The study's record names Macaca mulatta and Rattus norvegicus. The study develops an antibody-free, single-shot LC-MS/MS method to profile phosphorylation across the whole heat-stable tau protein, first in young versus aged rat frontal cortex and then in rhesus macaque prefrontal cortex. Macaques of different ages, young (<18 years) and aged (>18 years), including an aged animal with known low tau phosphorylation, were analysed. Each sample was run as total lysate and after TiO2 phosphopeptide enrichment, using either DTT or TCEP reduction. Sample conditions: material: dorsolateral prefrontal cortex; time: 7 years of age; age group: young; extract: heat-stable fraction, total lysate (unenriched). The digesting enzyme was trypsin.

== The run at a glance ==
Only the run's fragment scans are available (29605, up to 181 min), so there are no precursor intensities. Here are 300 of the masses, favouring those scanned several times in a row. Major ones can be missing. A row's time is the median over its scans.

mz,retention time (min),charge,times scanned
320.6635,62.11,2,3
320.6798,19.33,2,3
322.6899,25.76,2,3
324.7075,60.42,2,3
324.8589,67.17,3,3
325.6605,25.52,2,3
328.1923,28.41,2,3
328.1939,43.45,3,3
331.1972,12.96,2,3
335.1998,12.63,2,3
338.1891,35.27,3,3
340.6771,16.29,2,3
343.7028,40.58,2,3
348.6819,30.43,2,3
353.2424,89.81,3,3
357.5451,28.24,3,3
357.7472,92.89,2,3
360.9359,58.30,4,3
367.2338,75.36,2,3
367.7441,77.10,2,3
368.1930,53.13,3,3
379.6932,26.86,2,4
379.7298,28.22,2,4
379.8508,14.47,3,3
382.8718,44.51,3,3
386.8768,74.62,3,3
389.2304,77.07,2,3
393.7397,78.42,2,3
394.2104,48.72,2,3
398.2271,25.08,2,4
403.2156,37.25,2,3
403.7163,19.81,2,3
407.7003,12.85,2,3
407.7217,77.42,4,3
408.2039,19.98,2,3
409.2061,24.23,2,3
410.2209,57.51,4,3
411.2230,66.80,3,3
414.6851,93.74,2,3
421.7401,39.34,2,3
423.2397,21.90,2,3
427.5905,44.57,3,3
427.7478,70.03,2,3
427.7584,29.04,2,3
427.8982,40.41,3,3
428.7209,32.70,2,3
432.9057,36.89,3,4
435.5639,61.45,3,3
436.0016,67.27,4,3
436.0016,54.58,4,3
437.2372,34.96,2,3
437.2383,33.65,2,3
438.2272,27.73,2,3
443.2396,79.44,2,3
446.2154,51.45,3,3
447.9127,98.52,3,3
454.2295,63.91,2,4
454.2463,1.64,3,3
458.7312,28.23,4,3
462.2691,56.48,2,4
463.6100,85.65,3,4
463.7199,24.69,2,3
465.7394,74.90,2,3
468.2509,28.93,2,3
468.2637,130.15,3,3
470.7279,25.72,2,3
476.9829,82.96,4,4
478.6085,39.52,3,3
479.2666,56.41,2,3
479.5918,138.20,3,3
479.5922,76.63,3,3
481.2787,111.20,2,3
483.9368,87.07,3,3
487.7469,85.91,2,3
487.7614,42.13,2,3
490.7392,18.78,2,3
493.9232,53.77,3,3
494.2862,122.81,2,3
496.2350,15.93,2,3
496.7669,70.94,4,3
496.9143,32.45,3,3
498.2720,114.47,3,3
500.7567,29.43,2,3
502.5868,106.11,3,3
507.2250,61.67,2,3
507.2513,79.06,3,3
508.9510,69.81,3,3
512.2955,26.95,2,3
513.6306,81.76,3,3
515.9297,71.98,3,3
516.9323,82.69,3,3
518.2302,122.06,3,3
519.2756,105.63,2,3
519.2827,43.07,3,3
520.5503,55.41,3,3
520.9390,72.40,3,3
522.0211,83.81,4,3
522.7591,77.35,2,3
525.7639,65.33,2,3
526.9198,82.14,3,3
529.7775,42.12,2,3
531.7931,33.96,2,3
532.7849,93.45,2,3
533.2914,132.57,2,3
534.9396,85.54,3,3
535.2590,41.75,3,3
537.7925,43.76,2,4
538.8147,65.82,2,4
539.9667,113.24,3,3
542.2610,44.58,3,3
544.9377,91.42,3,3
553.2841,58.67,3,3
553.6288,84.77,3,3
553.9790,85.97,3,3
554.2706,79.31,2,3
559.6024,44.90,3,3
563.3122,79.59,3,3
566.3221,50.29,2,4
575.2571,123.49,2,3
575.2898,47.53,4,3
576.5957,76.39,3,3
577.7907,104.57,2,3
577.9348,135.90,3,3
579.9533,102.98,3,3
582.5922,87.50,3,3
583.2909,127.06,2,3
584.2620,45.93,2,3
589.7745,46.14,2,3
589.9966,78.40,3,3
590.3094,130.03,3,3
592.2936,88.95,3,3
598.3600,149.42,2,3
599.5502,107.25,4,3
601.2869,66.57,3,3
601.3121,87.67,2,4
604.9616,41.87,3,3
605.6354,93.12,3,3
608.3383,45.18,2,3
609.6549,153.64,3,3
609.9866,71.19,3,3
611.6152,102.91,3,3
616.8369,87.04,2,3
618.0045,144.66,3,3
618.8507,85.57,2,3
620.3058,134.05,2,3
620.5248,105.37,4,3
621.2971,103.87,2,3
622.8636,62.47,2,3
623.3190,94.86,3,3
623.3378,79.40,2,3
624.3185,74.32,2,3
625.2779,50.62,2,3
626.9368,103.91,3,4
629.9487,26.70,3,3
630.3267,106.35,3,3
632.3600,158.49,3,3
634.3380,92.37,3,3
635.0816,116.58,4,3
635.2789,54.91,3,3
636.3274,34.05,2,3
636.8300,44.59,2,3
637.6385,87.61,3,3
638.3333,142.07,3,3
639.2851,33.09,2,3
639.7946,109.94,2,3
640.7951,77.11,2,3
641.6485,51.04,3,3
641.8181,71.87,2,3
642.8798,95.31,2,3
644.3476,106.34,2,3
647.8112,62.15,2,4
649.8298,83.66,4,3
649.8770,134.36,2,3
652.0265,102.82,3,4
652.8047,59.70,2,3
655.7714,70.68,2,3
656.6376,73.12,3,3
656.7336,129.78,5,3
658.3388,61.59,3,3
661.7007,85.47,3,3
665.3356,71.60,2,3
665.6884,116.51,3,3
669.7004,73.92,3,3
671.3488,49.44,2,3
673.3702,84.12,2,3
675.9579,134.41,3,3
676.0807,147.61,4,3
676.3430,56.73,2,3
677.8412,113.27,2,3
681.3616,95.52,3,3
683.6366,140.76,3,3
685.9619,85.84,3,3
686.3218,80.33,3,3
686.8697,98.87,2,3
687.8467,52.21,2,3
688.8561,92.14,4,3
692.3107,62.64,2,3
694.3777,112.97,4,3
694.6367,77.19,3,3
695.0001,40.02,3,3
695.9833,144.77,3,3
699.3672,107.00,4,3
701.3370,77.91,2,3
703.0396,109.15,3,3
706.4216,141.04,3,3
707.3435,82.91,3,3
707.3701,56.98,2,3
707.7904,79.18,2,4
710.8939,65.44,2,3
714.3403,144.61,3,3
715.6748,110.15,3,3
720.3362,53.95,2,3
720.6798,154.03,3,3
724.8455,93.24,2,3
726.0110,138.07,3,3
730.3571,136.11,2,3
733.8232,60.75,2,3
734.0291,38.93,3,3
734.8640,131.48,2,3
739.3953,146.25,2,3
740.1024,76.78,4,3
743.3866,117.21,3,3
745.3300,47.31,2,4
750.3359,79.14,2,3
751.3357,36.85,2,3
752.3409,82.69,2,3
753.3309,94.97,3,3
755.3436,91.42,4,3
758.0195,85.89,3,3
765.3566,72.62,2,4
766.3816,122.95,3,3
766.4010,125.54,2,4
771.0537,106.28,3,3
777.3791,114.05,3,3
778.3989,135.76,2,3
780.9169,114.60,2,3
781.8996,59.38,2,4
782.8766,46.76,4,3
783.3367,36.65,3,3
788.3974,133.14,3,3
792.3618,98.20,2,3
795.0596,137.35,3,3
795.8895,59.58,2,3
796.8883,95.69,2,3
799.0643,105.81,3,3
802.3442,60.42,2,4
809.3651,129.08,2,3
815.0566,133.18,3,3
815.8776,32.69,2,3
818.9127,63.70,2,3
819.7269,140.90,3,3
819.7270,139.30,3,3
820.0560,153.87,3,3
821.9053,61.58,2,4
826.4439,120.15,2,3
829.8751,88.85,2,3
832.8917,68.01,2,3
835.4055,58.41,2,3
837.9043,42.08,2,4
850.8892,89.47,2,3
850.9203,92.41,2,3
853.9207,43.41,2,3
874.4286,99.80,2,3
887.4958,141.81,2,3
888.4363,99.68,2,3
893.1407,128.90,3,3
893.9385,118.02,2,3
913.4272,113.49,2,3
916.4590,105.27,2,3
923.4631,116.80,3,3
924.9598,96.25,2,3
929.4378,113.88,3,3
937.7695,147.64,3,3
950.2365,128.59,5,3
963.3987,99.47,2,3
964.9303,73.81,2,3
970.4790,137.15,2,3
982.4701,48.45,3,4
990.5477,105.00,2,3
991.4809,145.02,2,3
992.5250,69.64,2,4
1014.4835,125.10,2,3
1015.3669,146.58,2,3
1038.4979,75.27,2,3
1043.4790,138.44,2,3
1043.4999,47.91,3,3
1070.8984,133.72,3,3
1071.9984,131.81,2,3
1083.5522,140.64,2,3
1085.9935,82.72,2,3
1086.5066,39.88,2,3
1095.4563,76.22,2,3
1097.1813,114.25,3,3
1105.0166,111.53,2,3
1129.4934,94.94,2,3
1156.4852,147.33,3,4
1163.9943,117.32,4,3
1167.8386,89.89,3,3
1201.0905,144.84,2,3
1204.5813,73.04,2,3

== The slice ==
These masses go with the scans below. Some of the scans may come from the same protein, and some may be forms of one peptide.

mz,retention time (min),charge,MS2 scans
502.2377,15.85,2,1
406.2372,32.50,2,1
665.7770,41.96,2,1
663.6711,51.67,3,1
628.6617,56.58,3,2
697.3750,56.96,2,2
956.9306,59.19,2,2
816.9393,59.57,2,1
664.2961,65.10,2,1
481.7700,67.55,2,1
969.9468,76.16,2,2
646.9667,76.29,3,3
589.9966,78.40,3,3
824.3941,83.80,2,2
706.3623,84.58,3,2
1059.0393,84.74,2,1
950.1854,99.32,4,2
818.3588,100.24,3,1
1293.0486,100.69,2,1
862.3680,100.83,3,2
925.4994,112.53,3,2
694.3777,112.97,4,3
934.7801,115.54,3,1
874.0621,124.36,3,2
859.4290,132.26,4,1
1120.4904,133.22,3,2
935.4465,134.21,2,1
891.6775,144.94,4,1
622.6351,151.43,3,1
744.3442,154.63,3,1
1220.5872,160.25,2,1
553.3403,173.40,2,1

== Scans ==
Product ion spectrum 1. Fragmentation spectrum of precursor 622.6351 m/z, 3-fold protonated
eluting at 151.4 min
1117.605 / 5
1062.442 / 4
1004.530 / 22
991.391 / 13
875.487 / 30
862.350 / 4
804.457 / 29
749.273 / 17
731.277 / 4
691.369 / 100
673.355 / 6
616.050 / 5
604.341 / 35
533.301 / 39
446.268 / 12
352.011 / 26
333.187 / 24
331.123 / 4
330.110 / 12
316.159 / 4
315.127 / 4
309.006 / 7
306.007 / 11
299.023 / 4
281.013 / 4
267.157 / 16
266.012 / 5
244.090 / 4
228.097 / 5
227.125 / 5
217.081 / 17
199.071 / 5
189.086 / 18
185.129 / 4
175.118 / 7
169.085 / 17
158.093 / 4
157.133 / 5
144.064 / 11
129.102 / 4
Candidate: DTMSDQALEALSASLGTR
Estimated probability: 99%
Matched peaks: 175.118 -> y1, 333.187 -> y3, 446.268 -> y4, 533.301 -> y5, 267.157 -> y5++, 604.341 -> y6, 691.369 -> y7, 804.457 -> y8, 875.487 -> y9, 1004.530 -> y10, 1117.605 -> y11, 217.081 -> b2, 749.273 -> b7, 862.350 -> b8, 991.391 -> b9, 1062.442 -> b10, 158.093 -> y1-NH3, 316.159 -> y3-NH3, 673.355 -> y7-H2O, 199.071 -> b2-H2O, 330.110 -> b3-H2O, 189.086 -> a2, 157.133 -> int(AL-CO), 185.129 -> int(AL), 244.090 -> int(DQ), 315.127 -> int(DQA), 331.123 -> int(SDQ)

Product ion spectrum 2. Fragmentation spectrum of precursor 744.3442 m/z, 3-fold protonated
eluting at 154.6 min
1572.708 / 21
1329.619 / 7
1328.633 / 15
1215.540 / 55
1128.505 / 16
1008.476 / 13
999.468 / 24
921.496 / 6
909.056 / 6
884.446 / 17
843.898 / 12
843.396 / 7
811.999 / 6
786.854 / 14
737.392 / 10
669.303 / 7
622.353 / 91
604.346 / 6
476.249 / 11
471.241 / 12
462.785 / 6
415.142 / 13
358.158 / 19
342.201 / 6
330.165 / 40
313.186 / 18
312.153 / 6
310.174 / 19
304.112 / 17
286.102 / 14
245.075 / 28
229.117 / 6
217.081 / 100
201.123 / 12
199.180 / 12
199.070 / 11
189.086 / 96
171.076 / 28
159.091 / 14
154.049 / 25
Candidate: SESELIDELSEDFDPSKYK
Estimated probability: 99%
Matched peaks: 310.174 -> y2, 622.353 -> y5, 884.446 -> y7, 999.468 -> y8, 1128.505 -> y9, 1215.540 -> y10, 1328.633 -> y11, 1572.708 -> y13, 786.854 -> y13++, 843.396 -> y14++, 217.081 -> b2, 304.112 -> b3, 604.346 -> y5-H2O, 199.070 -> b2-H2O, 286.102 -> b3-H2O, 415.142 -> b4-H2O, 189.086 -> a2, 201.123 -> int(LS), 229.117 -> int(ID), 245.075 -> int(DE), 312.153 -> int(SEL-H2O), 313.186 -> int(PSK), 330.165 -> int(SEL), 342.201 -> int(LID), 358.158 -> int(IDE), 471.241 -> int(ELID), 476.249 -> int(PSKY), 843.898 -> y14++ isotope

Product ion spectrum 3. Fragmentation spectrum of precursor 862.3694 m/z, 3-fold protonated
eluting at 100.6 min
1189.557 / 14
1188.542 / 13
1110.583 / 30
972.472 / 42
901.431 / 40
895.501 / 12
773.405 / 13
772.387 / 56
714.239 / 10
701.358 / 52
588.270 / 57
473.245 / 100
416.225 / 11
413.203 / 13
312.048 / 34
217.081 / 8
Candidate: SSC[Carbamidomethyl]SEYSPSPSLDSEAEALDGGPSR
Estimated probability: 90%
Matched peaks: 416.225 -> y4, 473.245 -> y5, 588.270 -> y6, 701.358 -> y7, 772.387 -> y8, 901.431 -> y9, 972.472 -> y10, 1188.542 -> y12, 714.239 -> b6, 217.081 -> int(SE), 413.203 -> int(PSLD)

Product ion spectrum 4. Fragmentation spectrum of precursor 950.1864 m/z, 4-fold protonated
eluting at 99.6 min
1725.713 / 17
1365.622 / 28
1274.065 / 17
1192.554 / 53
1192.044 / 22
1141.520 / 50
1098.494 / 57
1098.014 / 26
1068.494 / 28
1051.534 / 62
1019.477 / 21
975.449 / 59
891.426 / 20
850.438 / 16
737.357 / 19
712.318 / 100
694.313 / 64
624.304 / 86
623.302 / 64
Candidate: GEHSSTLPASTPSYTSGTSPTSLSSLEEDSDSSPSRR
Estimated probability: 60%
Matched peaks: 891.426 -> y8, 975.449 -> y18++, 1098.014 -> y21++, 1141.520 -> y22++, 1192.044 -> y23++, 1365.622 -> y26++, 712.318 -> b7, 1068.494 -> b11, 694.313 -> b7-H2O, 1192.554 -> y23++ isotope

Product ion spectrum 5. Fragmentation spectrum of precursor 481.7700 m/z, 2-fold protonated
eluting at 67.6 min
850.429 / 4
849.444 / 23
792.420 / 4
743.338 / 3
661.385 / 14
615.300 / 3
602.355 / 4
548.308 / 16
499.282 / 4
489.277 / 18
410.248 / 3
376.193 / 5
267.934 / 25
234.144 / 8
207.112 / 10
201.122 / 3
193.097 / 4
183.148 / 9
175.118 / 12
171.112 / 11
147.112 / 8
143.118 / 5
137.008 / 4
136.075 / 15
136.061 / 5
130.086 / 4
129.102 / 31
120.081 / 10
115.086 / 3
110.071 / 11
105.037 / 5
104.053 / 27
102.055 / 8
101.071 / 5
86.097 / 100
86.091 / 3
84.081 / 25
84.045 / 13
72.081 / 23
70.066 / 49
Candidate: LGMLNTVSK
Estimated probability: 99%
Matched peaks: 147.112 -> y1, 234.144 -> y2, 548.308 -> y5, 661.385 -> y6, 792.420 -> y7, 849.444 -> y8, 171.112 -> b2, 129.102 -> y1-H2O, 130.086 -> y1-NH3, 143.118 -> a2, 201.122 -> int(TV), 72.081 -> V immonium, 84.081 -> K-NH3 immonium, 86.097 -> L/I immonium, 104.053 -> M immonium

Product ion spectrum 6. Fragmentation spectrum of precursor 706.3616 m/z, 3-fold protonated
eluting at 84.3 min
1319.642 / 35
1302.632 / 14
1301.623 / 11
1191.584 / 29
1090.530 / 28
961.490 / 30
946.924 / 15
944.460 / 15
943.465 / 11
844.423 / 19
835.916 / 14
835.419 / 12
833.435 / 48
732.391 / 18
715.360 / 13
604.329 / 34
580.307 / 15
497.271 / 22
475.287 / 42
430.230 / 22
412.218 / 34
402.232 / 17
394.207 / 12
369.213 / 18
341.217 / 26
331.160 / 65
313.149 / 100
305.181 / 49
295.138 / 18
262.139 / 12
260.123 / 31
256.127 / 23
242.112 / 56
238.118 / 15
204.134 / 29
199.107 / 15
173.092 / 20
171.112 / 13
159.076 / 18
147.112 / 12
Candidate: SATAVPTGLGATEQTQEGLTGK
Estimated probability: 99%
Matched peaks: 147.112 -> y1, 204.134 -> y2, 305.181 -> y3, 475.287 -> y5, 604.329 -> y6, 732.391 -> y7, 833.435 -> y8, 961.490 -> y9, 1090.530 -> y10, 1191.584 -> y11, 1319.642 -> y13, 844.423 -> y17++, 159.076 -> b2, 260.123 -> b3, 331.160 -> b4, 430.230 -> b5, 715.360 -> y7-NH3, 944.460 -> y9-NH3, 1301.623 -> y13-H2O, 835.419 -> y17-H2O++, 835.916 -> y17-NH3++, 242.112 -> b3-H2O, 313.149 -> b4-H2O, 412.218 -> b5-H2O, 402.232 -> a5, 171.112 -> int(AV), 173.092 -> int(AT), 199.107 -> int(PT), 238.118 -> int(PTG-H2O), 256.127 -> int(PTG), 369.213 -> int(TAVP), 497.271 -> int(PTGLGA), 1302.632 -> y13-H2O isotope

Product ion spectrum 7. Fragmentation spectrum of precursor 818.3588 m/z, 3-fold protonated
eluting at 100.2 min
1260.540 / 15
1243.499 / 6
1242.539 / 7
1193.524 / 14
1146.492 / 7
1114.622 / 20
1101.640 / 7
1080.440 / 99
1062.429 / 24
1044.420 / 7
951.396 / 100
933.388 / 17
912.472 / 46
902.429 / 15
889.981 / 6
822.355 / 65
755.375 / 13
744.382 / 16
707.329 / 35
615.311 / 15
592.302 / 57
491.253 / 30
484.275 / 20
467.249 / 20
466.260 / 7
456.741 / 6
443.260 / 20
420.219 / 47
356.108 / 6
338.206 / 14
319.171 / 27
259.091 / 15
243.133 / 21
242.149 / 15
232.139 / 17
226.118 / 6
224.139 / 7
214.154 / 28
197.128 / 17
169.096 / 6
Candidate: QILEMSAEEDNLEEDDTATSGR
Estimated probability: 99%
Matched peaks: 232.139 -> y2, 319.171 -> y3, 420.219 -> y4, 491.253 -> y5, 592.302 -> y6, 707.329 -> y7, 822.355 -> y8, 951.396 -> y9, 1080.440 -> y10, 1193.524 -> y11, 242.149 -> b2, 484.275 -> b4, 615.311 -> b5, 902.429 -> b8, 1146.492 -> b10, 1260.540 -> b11, 933.388 -> y9-H2O, 1062.429 -> y10-H2O, 224.139 -> b2-H2O, 338.206 -> b3-NH3, 466.260 -> b4-H2O, 467.249 -> b4-NH3, 755.375 -> b7-H2O, 1243.499 -> b11-NH3, 214.154 -> a2, 243.133 -> int(LE), 259.091 -> int(EE)

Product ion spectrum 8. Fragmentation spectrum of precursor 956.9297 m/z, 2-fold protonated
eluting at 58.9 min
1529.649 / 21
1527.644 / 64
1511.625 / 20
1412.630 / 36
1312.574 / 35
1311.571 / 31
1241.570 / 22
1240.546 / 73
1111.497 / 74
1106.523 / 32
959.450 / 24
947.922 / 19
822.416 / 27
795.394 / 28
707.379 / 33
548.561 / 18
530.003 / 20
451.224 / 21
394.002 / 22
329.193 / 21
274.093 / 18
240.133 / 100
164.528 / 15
Candidate: EKQDTAESSDDFGSQLR
Estimated probability: 90%
Matched peaks: 707.379 -> y6, 822.416 -> y7, 1111.497 -> y10, 1240.546 -> y11, 1311.571 -> y12, 1412.630 -> y13, 1527.644 -> y14, 240.133 -> b2-H2O, 947.922 -> precursor-H2O++, 1312.574 -> y12 isotope

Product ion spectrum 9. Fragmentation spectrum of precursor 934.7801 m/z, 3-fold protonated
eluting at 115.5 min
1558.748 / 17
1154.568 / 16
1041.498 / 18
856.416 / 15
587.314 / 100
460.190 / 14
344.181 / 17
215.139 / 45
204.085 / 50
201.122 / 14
Candidate: TIELNSTGSYSHELDLGQGPDPSLDR selected as M+1
Estimated probability: 60%
Matched peaks: 587.314 -> y5, 856.416 -> y8, 1041.498 -> y10, 215.139 -> b2, 344.181 -> b3, 201.122 -> int(SL)

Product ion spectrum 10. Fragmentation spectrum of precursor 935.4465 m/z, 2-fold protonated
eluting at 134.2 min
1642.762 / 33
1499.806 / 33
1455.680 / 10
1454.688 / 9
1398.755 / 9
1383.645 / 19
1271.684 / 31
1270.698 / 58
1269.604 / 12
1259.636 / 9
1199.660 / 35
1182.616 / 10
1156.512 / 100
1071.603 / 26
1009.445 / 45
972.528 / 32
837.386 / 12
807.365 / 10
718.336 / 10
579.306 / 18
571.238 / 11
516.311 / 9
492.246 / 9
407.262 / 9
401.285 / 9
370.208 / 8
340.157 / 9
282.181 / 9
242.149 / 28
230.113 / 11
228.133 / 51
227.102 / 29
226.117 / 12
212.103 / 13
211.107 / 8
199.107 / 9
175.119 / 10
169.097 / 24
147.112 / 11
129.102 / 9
Candidate: VQSTANIFGDEEGDLFK
Estimated probability: 99%
Matched peaks: 147.112 -> y1, 407.262 -> y3, 579.306 -> y5, 837.386 -> y7, 1009.445 -> y9, 1156.512 -> y10, 1269.604 -> y11, 1383.645 -> y12, 1454.688 -> y13, 1642.762 -> y15, 228.133 -> b2, 129.102 -> y1-H2O, 211.107 -> b2-NH3, 1455.680 -> y13 isotope
Probable co-eluting peptide: LQQTQAQVEEVVDIIR/2 at m/z 935.01, with 175.119 -> y1, 242.149 -> b2, 370.208 -> b3, 401.285 -> y3, 516.311 -> y4, 972.528 -> y8, 1071.603 -> y9, 1199.660 -> y10, 1270.698 -> y11, 1398.755 -> y12, 1499.806 -> y13

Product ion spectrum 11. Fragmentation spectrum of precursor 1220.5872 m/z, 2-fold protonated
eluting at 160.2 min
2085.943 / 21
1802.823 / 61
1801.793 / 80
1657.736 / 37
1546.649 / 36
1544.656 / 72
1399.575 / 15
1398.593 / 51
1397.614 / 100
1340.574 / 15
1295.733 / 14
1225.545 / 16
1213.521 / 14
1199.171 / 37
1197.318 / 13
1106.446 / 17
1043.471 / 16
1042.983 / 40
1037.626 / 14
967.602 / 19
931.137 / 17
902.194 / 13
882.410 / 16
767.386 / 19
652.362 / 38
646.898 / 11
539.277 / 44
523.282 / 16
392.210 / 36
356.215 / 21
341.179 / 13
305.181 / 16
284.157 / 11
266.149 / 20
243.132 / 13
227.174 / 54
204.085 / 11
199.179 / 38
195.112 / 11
Candidate: LLEPSVGSLFGDDEVDDLFSSAK
Estimated probability: 99%
Matched peaks: 305.181 -> y3, 392.210 -> y4, 539.277 -> y5, 652.362 -> y6, 767.386 -> y7, 882.410 -> y8, 1225.545 -> y11, 1340.574 -> y12, 1544.656 -> y14, 1657.736 -> y15, 1801.793 -> y17, 1042.983 -> y20++, 227.174 -> b2, 356.215 -> b3, 199.179 -> a2, 243.132 -> int(LE), 266.149 -> int(PSV-H2O), 284.157 -> int(PSV), 341.179 -> int(PSVG)

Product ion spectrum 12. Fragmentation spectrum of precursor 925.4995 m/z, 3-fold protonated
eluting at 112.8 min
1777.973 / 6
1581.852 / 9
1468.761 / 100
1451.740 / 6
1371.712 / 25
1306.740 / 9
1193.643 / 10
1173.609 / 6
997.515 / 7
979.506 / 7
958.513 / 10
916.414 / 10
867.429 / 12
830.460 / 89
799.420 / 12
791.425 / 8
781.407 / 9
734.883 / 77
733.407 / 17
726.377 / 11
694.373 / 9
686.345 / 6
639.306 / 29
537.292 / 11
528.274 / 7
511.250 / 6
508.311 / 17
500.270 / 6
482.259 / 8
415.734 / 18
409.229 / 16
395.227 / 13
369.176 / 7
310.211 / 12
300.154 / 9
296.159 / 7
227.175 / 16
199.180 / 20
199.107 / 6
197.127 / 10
Candidate: LLEGSLGEPTPVLPPTSQQPPVGAPHR
Estimated probability: 99%
Matched peaks: 409.229 -> y3, 537.292 -> y5, 733.407 -> y7, 830.460 -> y8, 415.734 -> y8++, 958.513 -> y9, 1173.609 -> y11, 1371.712 -> y13, 1468.761 -> y14, 734.883 -> y14++, 1581.852 -> y15, 791.425 -> y15++, 1777.973 -> y17, 227.175 -> b2, 500.270 -> b5, 799.420 -> b8, 997.515 -> b10, 1193.643 -> b12, 1306.740 -> b13, 1451.740 -> y14-NH3, 726.377 -> y14-NH3++, 395.227 -> b4-H2O, 482.259 -> b5-H2O, 781.407 -> b8-H2O, 979.506 -> b10-H2O, 199.180 -> a2, 197.127 -> int(PV), 199.107 -> int(PT), 296.159 -> int(PTP), 300.154 -> int(LEG), 310.211 -> int(PVL), 508.311 -> int(PTPVL), 511.250 -> int(PPTSQ), 639.306 -> int(PPTSQQ)

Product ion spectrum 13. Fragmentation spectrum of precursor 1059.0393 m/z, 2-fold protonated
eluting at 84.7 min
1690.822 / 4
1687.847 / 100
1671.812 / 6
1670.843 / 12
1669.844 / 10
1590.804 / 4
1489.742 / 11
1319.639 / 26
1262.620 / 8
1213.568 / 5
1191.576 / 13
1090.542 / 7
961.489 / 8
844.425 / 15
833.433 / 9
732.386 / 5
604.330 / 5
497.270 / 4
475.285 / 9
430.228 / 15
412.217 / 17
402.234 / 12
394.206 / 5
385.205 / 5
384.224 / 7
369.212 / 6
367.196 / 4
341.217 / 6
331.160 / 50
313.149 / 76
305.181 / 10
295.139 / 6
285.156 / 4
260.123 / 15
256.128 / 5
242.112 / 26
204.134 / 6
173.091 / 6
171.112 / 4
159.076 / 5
The same neutral mass as scan 6, in a different charge state and at about the same time. The peaks in common include scan 6's y6, y7, y8, y9, y10, y11, y13 and y17++.
Candidate: SATAVPTGLGATEQTQEGLTGK
Estimated probability: 99%
Matched peaks: 204.134 -> y2, 305.181 -> y3, 475.285 -> y5, 604.330 -> y6, 732.386 -> y7, 833.433 -> y8, 961.489 -> y9, 1090.542 -> y10, 1191.576 -> y11, 1262.620 -> y12, 1319.639 -> y13, 1489.742 -> y15, 1590.804 -> y16, 1687.847 -> y17, 844.425 -> y17++, 159.076 -> b2, 260.123 -> b3, 331.160 -> b4, 430.228 -> b5, 1669.844 -> y17-H2O, 242.112 -> b3-H2O, 313.149 -> b4-H2O, 412.217 -> b5-H2O, 402.234 -> a5, 171.112 -> int(AV), 173.091 -> int(AT), 256.128 -> int(PTG), 369.212 -> int(TAVP), 497.270 -> int(PTGLGA), 1670.843 -> y17-H2O isotope

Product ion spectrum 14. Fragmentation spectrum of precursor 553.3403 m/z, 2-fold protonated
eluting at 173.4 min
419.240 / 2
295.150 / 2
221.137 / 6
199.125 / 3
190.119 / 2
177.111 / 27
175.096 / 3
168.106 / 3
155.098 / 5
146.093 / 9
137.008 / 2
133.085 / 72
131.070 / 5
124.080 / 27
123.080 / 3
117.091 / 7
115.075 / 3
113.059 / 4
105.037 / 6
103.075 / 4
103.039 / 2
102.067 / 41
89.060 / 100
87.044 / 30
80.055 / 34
Candidate: NIVKLSLYR
Estimated probability: 60%
Matched peaks: no assignments

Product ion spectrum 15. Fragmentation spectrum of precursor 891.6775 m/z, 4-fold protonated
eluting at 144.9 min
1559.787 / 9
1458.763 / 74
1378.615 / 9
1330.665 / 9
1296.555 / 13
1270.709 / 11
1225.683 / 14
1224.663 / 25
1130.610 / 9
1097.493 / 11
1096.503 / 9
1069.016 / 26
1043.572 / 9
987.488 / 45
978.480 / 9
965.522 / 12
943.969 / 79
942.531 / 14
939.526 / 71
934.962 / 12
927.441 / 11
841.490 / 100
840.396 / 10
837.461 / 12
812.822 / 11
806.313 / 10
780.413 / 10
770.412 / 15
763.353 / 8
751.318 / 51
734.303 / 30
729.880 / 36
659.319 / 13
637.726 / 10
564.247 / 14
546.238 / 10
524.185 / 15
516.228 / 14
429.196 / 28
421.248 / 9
Candidate: SGSEYNLPTFMSLYSPTETPSGSSTTPSSGRPLK
Estimated probability: 90%
Matched peaks: 841.490 -> y8, 421.248 -> y8++, 942.531 -> y9, 1043.572 -> y10, 1130.610 -> y11, 1458.763 -> y15, 729.880 -> y15++, 1559.787 -> y16, 780.413 -> y16++, 943.969 -> y19++, 987.488 -> y20++, 1069.016 -> y21++, 751.318 -> b7, 1096.503 -> b10, 934.962 -> y19-H2O++, 978.480 -> y20-H2O++, 734.303 -> b7-NH3, 1296.555 -> b12-H2O, 429.196 -> int(PTET), 564.247 -> int(PTFMS)

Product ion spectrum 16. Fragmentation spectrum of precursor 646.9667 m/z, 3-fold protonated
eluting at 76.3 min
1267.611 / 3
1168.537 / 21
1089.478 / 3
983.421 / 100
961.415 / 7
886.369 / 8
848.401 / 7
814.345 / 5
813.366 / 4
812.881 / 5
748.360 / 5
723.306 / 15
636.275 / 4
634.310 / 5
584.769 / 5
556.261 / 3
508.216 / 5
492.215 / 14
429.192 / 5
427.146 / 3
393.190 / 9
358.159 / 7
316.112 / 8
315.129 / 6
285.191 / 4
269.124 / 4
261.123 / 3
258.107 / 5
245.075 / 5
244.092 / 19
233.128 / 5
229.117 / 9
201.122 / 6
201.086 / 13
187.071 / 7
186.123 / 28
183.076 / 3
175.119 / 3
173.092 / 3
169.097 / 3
Candidate: GGEAEDLVGKPYSQDMSR
Estimated probability: 99%
Matched peaks: 175.119 -> y1, 393.190 -> y3, 508.216 -> y4, 636.275 -> y5, 723.306 -> y6, 886.369 -> y7, 983.421 -> y8, 492.215 -> y8++, 556.261 -> y9++, 1168.537 -> y10, 584.769 -> y10++, 1267.611 -> y11, 634.310 -> y11++, 748.360 -> y13++, 812.881 -> y14++, 848.401 -> y15++, 244.092 -> b3, 315.129 -> b4, 173.092 -> int(EA-CO), 183.076 -> int(EA-H2O), 186.123 -> int(GK), 187.071 -> int(GE), 201.086 -> int(EA), 201.122 -> int(DL-CO), 229.117 -> int(DL), 233.128 -> int(PY-CO), 245.075 -> int(ED), 258.107 -> int(GEA), 261.123 -> int(PY), 285.191 -> int(VGK), 316.112 -> int(AED), 358.159 -> int(EDL)

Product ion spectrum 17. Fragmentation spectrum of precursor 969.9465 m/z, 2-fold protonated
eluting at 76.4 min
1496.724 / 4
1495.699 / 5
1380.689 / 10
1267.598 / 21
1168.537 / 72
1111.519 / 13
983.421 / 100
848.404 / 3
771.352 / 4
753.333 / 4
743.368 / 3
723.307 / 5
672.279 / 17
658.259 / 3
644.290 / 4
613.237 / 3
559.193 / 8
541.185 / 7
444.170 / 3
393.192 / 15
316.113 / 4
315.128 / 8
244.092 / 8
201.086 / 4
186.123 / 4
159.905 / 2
The same neutral mass as scan 16, in a different charge state and at about the same time. Shared peaks include scan 16's b3, b4, y3, y6, y8, y10, y11 and y15++.
Candidate: GGEAEDLVGKPYSQDMSR
Estimated probability: 99%
Matched peaks: 393.192 -> y3, 723.307 -> y6, 983.421 -> y8, 1111.519 -> y9, 1168.537 -> y10, 1267.598 -> y11, 1380.689 -> y12, 1495.699 -> y13, 848.404 -> y15++, 244.092 -> b3, 315.128 -> b4, 444.170 -> b5, 559.193 -> b6, 672.279 -> b7, 771.352 -> b8, 541.185 -> b6-H2O, 753.333 -> b8-H2O, 644.290 -> a7, 186.123 -> int(GK), 201.086 -> int(EA), 316.113 -> int(AED)

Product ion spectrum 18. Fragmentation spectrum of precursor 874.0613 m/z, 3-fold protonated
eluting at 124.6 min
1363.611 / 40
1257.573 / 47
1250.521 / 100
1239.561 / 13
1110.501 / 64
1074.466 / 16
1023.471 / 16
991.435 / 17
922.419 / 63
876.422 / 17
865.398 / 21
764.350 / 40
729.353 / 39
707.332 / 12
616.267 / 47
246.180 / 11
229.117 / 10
Candidate: SRGEADLFDSGDIFSTGTGSQSTER
Estimated probability: 99%
Matched peaks: 707.332 -> y6, 764.350 -> y7, 865.398 -> y8, 922.419 -> y9, 1023.471 -> y10, 1110.501 -> y11, 1257.573 -> y12, 616.267 -> b6, 729.353 -> b7, 876.422 -> b8, 991.435 -> b9, 1250.521 -> b12, 1363.611 -> b13, 1239.561 -> y12-H2O, 229.117 -> int(DL)

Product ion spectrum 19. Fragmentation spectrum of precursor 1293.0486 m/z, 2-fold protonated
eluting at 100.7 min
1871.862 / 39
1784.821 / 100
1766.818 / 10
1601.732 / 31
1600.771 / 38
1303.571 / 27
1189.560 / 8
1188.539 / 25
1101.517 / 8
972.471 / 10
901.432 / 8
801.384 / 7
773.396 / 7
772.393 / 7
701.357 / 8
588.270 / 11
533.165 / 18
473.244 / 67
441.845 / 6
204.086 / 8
The same neutral mass as scan 3, at another charge and at about the same time. The peaks in common include scan 3's y5, y6, y7, y8, y9, y10 and y12.
Candidate: SSC[Carbamidomethyl]SEYSPSPSLDSEAEALDGGPSR
Estimated probability: 99%
Matched peaks: 473.244 -> y5, 588.270 -> y6, 701.357 -> y7, 772.393 -> y8, 901.432 -> y9, 972.471 -> y10, 1101.517 -> y11, 1188.539 -> y12, 1303.571 -> y13, 1784.821 -> y18, 1871.862 -> y19, 1766.818 -> y18-H2O, 533.165 -> b5-H2O

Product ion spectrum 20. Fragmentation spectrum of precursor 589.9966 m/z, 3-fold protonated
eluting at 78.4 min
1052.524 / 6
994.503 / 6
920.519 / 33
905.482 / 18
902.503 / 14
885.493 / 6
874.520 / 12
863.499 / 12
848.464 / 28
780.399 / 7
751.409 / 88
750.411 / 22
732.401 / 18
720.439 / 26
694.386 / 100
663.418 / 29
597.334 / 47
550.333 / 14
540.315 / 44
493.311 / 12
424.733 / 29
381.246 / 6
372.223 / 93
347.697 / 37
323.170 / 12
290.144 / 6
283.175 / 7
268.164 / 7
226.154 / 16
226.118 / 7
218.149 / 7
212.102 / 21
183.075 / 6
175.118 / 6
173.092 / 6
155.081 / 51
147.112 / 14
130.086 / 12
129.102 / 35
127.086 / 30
Candidate: EAGPKPLGLGPGPGPAPGAK
Estimated probability: 99%
Matched peaks: 147.112 -> y1, 218.149 -> y2, 372.223 -> y4, 540.315 -> y6, 597.334 -> y7, 694.386 -> y8, 347.697 -> y8++, 751.409 -> y9, 848.464 -> y10, 424.733 -> y10++, 905.482 -> y11, 750.411 -> b8, 863.499 -> b9, 920.519 -> b10, 129.102 -> y1-H2O, 130.086 -> y1-NH3, 183.075 -> b2-H2O, 732.401 -> b8-H2O, 902.503 -> b10-H2O, 173.092 -> a2, 127.086 -> int(GP-CO), 155.081 -> int(GP), 212.102 -> int(GPG), 226.118 -> int(AGP), 226.154 -> int(PK), 268.164 -> int(PLG), 283.175 -> int(GPK), 323.170 -> int(PGPA), 381.246 -> int(PLGL), 493.311 -> int(PKPLG)

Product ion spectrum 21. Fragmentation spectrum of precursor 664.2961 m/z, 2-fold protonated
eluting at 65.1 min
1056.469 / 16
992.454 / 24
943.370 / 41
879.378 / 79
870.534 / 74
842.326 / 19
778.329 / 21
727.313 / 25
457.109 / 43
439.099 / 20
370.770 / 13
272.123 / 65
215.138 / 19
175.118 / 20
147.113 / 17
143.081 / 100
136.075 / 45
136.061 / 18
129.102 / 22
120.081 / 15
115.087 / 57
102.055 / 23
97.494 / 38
Candidate: AAELTDEEFM[Oxidation]R
Estimated probability: 99%
Matched peaks: 175.118 -> y1, 727.313 -> y5, 842.326 -> y6, 943.370 -> y7, 1056.469 -> y8, 143.081 -> b2, 272.123 -> b3, 778.329 -> y6-CH4SO, 879.378 -> y7-CH4SO, 115.087 -> a2, 215.138 -> int(LT), 102.055 -> E immonium, 120.081 -> F immonium

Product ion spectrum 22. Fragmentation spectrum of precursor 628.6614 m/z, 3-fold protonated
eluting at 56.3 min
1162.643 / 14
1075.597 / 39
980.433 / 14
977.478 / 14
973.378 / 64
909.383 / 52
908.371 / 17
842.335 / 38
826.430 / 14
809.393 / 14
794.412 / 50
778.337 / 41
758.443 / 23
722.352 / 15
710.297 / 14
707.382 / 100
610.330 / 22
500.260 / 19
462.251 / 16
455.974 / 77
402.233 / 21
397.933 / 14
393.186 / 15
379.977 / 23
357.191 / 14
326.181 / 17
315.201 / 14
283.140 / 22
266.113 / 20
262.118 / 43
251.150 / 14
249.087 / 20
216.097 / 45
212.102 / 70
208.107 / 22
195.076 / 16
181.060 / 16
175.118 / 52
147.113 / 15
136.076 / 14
Candidate: SQQQLHSPALSPAHSPAK
Estimated probability: 99%
Matched peaks: 147.113 -> y1, 315.201 -> y3, 402.233 -> y4, 610.330 -> y6, 707.382 -> y7, 794.412 -> y8, 1075.597 -> y11, 216.097 -> b2, 722.352 -> b6, 809.393 -> b7, 977.478 -> b9, 826.430 -> y16-NH3++, 393.186 -> int(HSPA)

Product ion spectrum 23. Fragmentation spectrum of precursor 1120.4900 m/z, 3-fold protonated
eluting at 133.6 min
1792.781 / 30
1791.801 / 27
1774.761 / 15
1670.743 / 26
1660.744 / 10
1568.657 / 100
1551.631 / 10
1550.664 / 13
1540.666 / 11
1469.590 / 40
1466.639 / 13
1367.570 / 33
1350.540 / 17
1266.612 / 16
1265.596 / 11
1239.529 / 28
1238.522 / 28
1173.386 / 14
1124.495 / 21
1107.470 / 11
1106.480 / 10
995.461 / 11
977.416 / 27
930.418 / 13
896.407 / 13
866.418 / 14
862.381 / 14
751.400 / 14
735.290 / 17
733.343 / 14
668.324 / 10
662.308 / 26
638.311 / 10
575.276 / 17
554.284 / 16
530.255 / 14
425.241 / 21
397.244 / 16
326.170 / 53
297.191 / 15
Candidate: APKPEDIDEEDDDVPDLVENFDEASKNEAN
Estimated probability: 99%
Matched peaks: 575.276 -> y5, 662.308 -> y6, 733.343 -> y7, 862.381 -> y8, 977.416 -> y9, 1238.522 -> y11, 1367.570 -> y12, 1466.639 -> y13, 1791.801 -> y16, 896.407 -> y16++, 297.191 -> b3, 638.311 -> b6, 751.400 -> b7, 866.418 -> b8, 995.461 -> b9, 1124.495 -> b10, 1239.529 -> b11, 1469.590 -> b13, 735.290 -> b13++, 1568.657 -> b14, 1350.540 -> y12-NH3, 1774.761 -> y16-NH3, 1106.480 -> b10-H2O, 1107.470 -> b10-NH3, 1550.664 -> b14-H2O, 1551.631 -> b14-NH3, 1540.666 -> a14, 326.170 -> int(PDL), 425.241 -> int(VPDL), 554.284 -> int(PDLVE), 668.324 -> int(PDLVEN)

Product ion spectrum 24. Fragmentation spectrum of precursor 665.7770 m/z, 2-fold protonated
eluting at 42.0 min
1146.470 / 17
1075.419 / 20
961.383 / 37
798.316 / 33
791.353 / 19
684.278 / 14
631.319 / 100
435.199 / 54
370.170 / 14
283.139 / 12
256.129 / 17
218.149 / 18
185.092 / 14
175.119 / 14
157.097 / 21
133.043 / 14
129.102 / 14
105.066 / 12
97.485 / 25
Candidate: SPANYNTCTTCR
Estimated probability: 99%
Matched peaks: 175.119 -> y1, 684.278 -> y6, 798.316 -> y7, 961.383 -> y8, 1075.419 -> y9, 1146.470 -> y10, 185.092 -> b2, 256.129 -> b3, 370.170 -> b4, 157.097 -> a2, 283.139 -> int(PAN)

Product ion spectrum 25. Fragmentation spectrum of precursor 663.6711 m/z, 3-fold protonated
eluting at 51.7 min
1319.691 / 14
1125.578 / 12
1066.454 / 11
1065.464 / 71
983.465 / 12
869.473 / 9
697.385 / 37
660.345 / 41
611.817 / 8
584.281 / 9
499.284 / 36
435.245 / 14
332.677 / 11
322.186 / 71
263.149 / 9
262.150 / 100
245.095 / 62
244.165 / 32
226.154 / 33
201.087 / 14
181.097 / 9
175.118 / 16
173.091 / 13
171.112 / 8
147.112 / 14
Candidate: AEPM[Oxidation]PKPPPETTPTPGTPK
Estimated probability: 90%
Matched peaks: 147.112 -> y1, 244.165 -> y2, 499.284 -> y5, 697.385 -> y7, 1125.578 -> y11, 611.817 -> y12++, 1319.691 -> y13, 660.345 -> y13++, 201.087 -> b2, 226.154 -> y2-H2O, 173.091 -> a2

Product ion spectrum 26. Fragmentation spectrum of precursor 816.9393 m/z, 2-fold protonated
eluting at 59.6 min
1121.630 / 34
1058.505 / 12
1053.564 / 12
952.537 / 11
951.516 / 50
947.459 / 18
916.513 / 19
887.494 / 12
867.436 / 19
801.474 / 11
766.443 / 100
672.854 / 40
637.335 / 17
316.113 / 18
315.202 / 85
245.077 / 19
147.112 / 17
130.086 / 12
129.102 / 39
Candidate: [Gln->pyro-Glu]-QKGSQGLGQPSGPLPAK
Estimated probability: 90%
Matched peaks: 147.112 -> y1, 315.202 -> y3, 766.443 -> y8, 951.516 -> y10, 1121.630 -> y12, 867.436 -> b9, 129.102 -> y1-H2O, 130.086 -> y1-NH3, 947.459 -> b10-NH3

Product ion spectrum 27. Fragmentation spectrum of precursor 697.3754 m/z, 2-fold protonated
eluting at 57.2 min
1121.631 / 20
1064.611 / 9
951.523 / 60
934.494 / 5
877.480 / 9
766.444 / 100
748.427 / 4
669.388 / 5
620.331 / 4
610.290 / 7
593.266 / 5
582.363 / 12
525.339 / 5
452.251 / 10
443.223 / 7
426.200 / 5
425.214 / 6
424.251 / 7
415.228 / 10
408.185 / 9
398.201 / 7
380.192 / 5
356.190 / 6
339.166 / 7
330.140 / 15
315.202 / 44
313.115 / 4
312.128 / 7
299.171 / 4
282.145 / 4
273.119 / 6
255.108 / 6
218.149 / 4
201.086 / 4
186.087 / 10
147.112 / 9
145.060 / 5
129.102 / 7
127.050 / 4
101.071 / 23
Against scan 26, this peptide measures about 239.13 Da lighter. Recurring here: that scan's y1, y3, y8, y10 and y12.
Candidate: GSQGLGQPSGPLPAK
Estimated probability: 99%
Matched peaks: 147.112 -> y1, 218.149 -> y2, 315.202 -> y3, 525.339 -> y5, 582.363 -> y6, 669.388 -> y7, 766.444 -> y8, 951.523 -> y10, 1064.611 -> y11, 1121.631 -> y12, 145.060 -> b2, 273.119 -> b3, 330.140 -> b4, 443.223 -> b5, 129.102 -> y1-H2O, 748.427 -> y8-H2O, 877.480 -> y9-NH3, 934.494 -> y10-NH3, 127.050 -> b2-H2O, 255.108 -> b3-H2O, 312.128 -> b4-H2O, 313.115 -> b4-NH3, 425.214 -> b5-H2O, 426.200 -> b5-NH3, 610.290 -> b7-H2O, 415.228 -> a5, 186.087 -> int(QG), 299.171 -> int(QGL), 339.166 -> int(PSGP), 356.190 -> int(QGLG), 452.251 -> int(PSGPL), 101.071 -> Q immonium

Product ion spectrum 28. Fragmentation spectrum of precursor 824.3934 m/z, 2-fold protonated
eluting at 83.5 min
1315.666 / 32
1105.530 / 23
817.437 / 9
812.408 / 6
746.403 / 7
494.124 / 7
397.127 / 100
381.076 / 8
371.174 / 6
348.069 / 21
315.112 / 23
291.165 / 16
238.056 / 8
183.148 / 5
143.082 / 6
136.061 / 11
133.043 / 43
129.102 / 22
Candidate: ATC[Carbamidomethyl]PLC[Carbamidomethyl]QAELNVGSK
Estimated probability: 90%
Matched peaks: 291.165 -> y3, 746.403 -> y7, 817.437 -> y8, 1105.530 -> y10, 1315.666 -> y12, 129.102 -> y1-H2O, 315.112 -> b3-H2O, 371.174 -> int(C[Carbamidomethyl]PL), 133.043 -> C(cam) immonium

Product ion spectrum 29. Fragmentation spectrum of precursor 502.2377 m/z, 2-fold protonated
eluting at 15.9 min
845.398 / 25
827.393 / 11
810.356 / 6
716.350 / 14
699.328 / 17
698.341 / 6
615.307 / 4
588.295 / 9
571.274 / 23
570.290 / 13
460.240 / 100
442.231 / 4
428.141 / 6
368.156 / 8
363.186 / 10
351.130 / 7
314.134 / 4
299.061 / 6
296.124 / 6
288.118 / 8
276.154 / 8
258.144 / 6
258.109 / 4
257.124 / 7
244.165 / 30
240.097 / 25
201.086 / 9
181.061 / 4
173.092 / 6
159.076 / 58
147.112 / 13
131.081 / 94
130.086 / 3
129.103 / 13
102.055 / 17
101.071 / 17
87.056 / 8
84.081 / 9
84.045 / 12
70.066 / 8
Candidate: SAEQQPSEK
Estimated probability: 99%
Matched peaks: 147.112 -> y1, 276.154 -> y2, 363.186 -> y3, 460.240 -> y4, 588.295 -> y5, 716.350 -> y6, 845.398 -> y7, 159.076 -> b2, 288.118 -> b3, 129.103 -> y1-H2O, 130.086 -> y1-NH3, 258.144 -> y2-H2O, 442.231 -> y4-H2O, 570.290 -> y5-H2O, 571.274 -> y5-NH3, 698.341 -> y6-H2O, 699.328 -> y6-NH3, 827.393 -> y7-H2O, 131.081 -> a2, 173.092 -> int(AE-CO), 201.086 -> int(AE), 240.097 -> int(EQ-H2O), 257.124 -> int(QQ), 258.109 -> int(EQ), 296.124 -> int(PSE-H2O), 314.134 -> int(PSE), 70.066 -> P immonium, 84.045 -> E-H2O immonium, 84.081 -> K-NH3 immonium, 101.071 -> Q immonium, 102.055 -> E immonium

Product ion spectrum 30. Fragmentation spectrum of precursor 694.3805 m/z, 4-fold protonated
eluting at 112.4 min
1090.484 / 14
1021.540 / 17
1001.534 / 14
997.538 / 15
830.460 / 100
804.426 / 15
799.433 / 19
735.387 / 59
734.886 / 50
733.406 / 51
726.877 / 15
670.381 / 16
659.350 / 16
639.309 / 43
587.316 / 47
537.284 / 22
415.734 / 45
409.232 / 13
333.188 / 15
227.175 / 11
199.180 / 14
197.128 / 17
Same neutral mass as scan 12, in a different charge state and at about the same time. Recurring here: scan 12's b8, b10, y3, y5, y7, y8, y8++ and y14++.
Candidate: LLEGSLGEPTPVLPPTSQQPPVGAPHR
Estimated probability: 90%
Matched peaks: 409.232 -> y3, 537.284 -> y5, 733.406 -> y7, 830.460 -> y8, 415.734 -> y8++, 587.316 -> y11++, 734.886 -> y14++, 659.350 -> y19+++, 227.175 -> b2, 670.381 -> b7, 799.433 -> b8, 997.538 -> b10, 199.180 -> a2, 197.128 -> int(PV), 639.309 -> int(PPTSQQ), 735.387 -> y14++ isotope

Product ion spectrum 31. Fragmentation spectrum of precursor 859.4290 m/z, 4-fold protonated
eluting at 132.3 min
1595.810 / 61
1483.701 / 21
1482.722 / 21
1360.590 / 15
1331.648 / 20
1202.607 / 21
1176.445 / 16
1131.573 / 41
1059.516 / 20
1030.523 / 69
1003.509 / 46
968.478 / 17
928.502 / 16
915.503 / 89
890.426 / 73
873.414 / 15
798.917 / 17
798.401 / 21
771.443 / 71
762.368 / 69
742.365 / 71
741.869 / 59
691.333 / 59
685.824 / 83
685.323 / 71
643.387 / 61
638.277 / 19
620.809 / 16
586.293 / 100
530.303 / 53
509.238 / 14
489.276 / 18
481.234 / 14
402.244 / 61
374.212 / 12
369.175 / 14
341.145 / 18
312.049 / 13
Candidate: RLPHNATTGYEELLPEGGPAEATDGSGALQGGLR
Estimated probability: 90%
Matched peaks: 402.244 -> y4, 530.303 -> y5, 643.387 -> y6, 771.443 -> y8, 915.503 -> y10, 1030.523 -> y11, 1131.573 -> y12, 1202.607 -> y13, 1331.648 -> y14, 620.809 -> b11++, 685.323 -> b12++, 1482.722 -> b13, 741.869 -> b13++, 1595.810 -> b14, 798.401 -> b14++, 968.478 -> b18++, 341.145 -> int(PEGG), 369.175 -> int(PAEA), 685.824 -> b12++ isotope, 742.365 -> b13++ isotope

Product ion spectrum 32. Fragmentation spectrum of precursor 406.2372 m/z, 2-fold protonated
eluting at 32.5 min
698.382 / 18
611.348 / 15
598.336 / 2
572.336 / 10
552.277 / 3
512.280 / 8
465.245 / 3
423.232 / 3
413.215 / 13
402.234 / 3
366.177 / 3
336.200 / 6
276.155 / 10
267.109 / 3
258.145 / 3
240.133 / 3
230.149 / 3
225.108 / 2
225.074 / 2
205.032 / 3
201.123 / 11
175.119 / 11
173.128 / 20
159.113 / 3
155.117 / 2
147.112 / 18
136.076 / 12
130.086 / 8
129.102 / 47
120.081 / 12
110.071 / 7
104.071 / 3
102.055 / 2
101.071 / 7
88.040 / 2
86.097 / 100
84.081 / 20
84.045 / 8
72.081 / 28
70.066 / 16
Candidate: LSVVHEK
Estimated probability: 99%
Matched peaks: 147.112 -> y1, 276.155 -> y2, 413.215 -> y3, 512.280 -> y4, 611.348 -> y5, 698.382 -> y6, 201.123 -> b2, 129.102 -> y1-H2O, 130.086 -> y1-NH3, 258.145 -> y2-H2O, 173.128 -> a2, 267.109 -> int(HE), 336.200 -> int(VVH), 366.177 -> int(VHE), 423.232 -> int(SVVH), 465.245 -> int(VVHE), 72.081 -> V immonium, 84.045 -> E-H2O immonium, 84.081 -> K-NH3 immonium, 86.097 -> L/I immonium, 102.055 -> E immonium, 110.071 -> H immonium

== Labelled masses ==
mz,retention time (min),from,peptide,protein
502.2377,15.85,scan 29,SAEQQPSEK,CAST
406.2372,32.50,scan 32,LSVVHEK,CAST
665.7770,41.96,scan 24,SPANYNTCTTCR,BSN
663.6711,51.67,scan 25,AEPM[Oxidation]PKPPPETTPTPGTPK,BSN
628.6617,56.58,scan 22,SQQQLHSPALSPAHSPAK,BSN
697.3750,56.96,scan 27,GSQGLGQPSGPLPAK,BSN
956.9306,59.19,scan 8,EKQDTAESSDDFGSQLR,BSN
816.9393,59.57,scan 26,[Gln->pyro-Glu]-QKGSQGLGQPSGPLPAK,BSN
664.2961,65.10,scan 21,AAELTDEEFM[Oxidation]R,BSN
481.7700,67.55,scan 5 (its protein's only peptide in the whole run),LGMLNTVSK,SH3GL3 (rests on one peptide)
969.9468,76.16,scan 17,GGEAEDLVGKPYSQDMSR,BSN
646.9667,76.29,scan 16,GGEAEDLVGKPYSQDMSR,BSN
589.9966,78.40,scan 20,EAGPKPLGLGPGPGPAPGAK,BSN
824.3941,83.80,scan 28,ATC[Carbamidomethyl]PLC[Carbamidomethyl]QAELNVGSK,BSN
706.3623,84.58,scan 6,SATAVPTGLGATEQTQEGLTGK,BSN
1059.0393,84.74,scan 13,SATAVPTGLGATEQTQEGLTGK,BSN
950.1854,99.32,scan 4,GEHSSTLPASTPSYTSGTSPTSLSSLEEDSDSSPSRR (uncertain),"BSN, if the peptide is right"
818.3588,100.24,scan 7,QILEMSAEEDNLEEDDTATSGR,BSN
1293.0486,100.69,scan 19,SSC[Carbamidomethyl]SEYSPSPSLDSEAEALDGGPSR,BSN
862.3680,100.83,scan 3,SSC[Carbamidomethyl]SEYSPSPSLDSEAEALDGGPSR,BSN
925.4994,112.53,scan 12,LLEGSLGEPTPVLPPTSQQPPVGAPHR,BSN
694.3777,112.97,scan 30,LLEGSLGEPTPVLPPTSQQPPVGAPHR,BSN
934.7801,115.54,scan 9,TIELNSTGSYSHELDLGQGPDPSLDR selected as M+1 (uncertain),"BSN, if the peptide is right"
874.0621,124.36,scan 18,SRGEADLFDSGDIFSTGTGSQSTER,FAM21/CAPZIP domain-containing protein (F7FAX7)
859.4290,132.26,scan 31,RLPHNATTGYEELLPEGGPAEATDGSGALQGGLR,BSN
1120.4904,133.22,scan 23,APKPEDIDEEDDDVPDLVENFDEASKNEAN,BTF3L4
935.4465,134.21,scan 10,VQSTANIFGDEEGDLFK,FAM21/CAPZIP domain-containing protein (F7FAX7)
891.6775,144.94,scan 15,SGSEYNLPTFMSLYSPTETPSGSSTTPSSGRPLK,BSN
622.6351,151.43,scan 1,DTMSDQALEALSASLGTR,CAST
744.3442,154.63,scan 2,SESELIDELSEDFDPSKYK,CAST
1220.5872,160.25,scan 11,LLEPSVGSLFGDDEVDDLFSSAK,FAM21/CAPZIP domain-containing protein (F7FAX7)
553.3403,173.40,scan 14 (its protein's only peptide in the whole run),NIVKLSLYR (uncertain),"TMEM87A, if the peptide is right (rests on one peptide)"

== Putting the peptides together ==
- Scans 1, 2, 29 and 32: 4 peptides of Calpastatin (CAST, A0A1D5QBH0). These scans cover residues 112-118, 155-163, 352-369 and 432-450 of its 781 residues.
- Scans 3, 6, 7, 8, 12, 13, 15, 16, 17, 19, 20, 21, 22, 24, 25, 26, 27, 28, 30 and 31: 16 peptides of Bassoon presynaptic cytomatrix protein (BSN, F7G7A7). These scans cover residues 17-34, 107-128, 173-192, 242-268, 299-325, 334-350, 395-413, 437-454, 575-591, 614-624, 626-647, 676-709, 901-925 and 929-962 of its 3722 residues. Scans 4 and 9 may belong here too.
- Scans 10, 11 and 18: 3 peptides of FAM21/CAPZIP domain-containing protein (LOC719082, F7FAX7). These scans cover residues 474-490, 868-890 and 1117-1141 of its 1335 residues.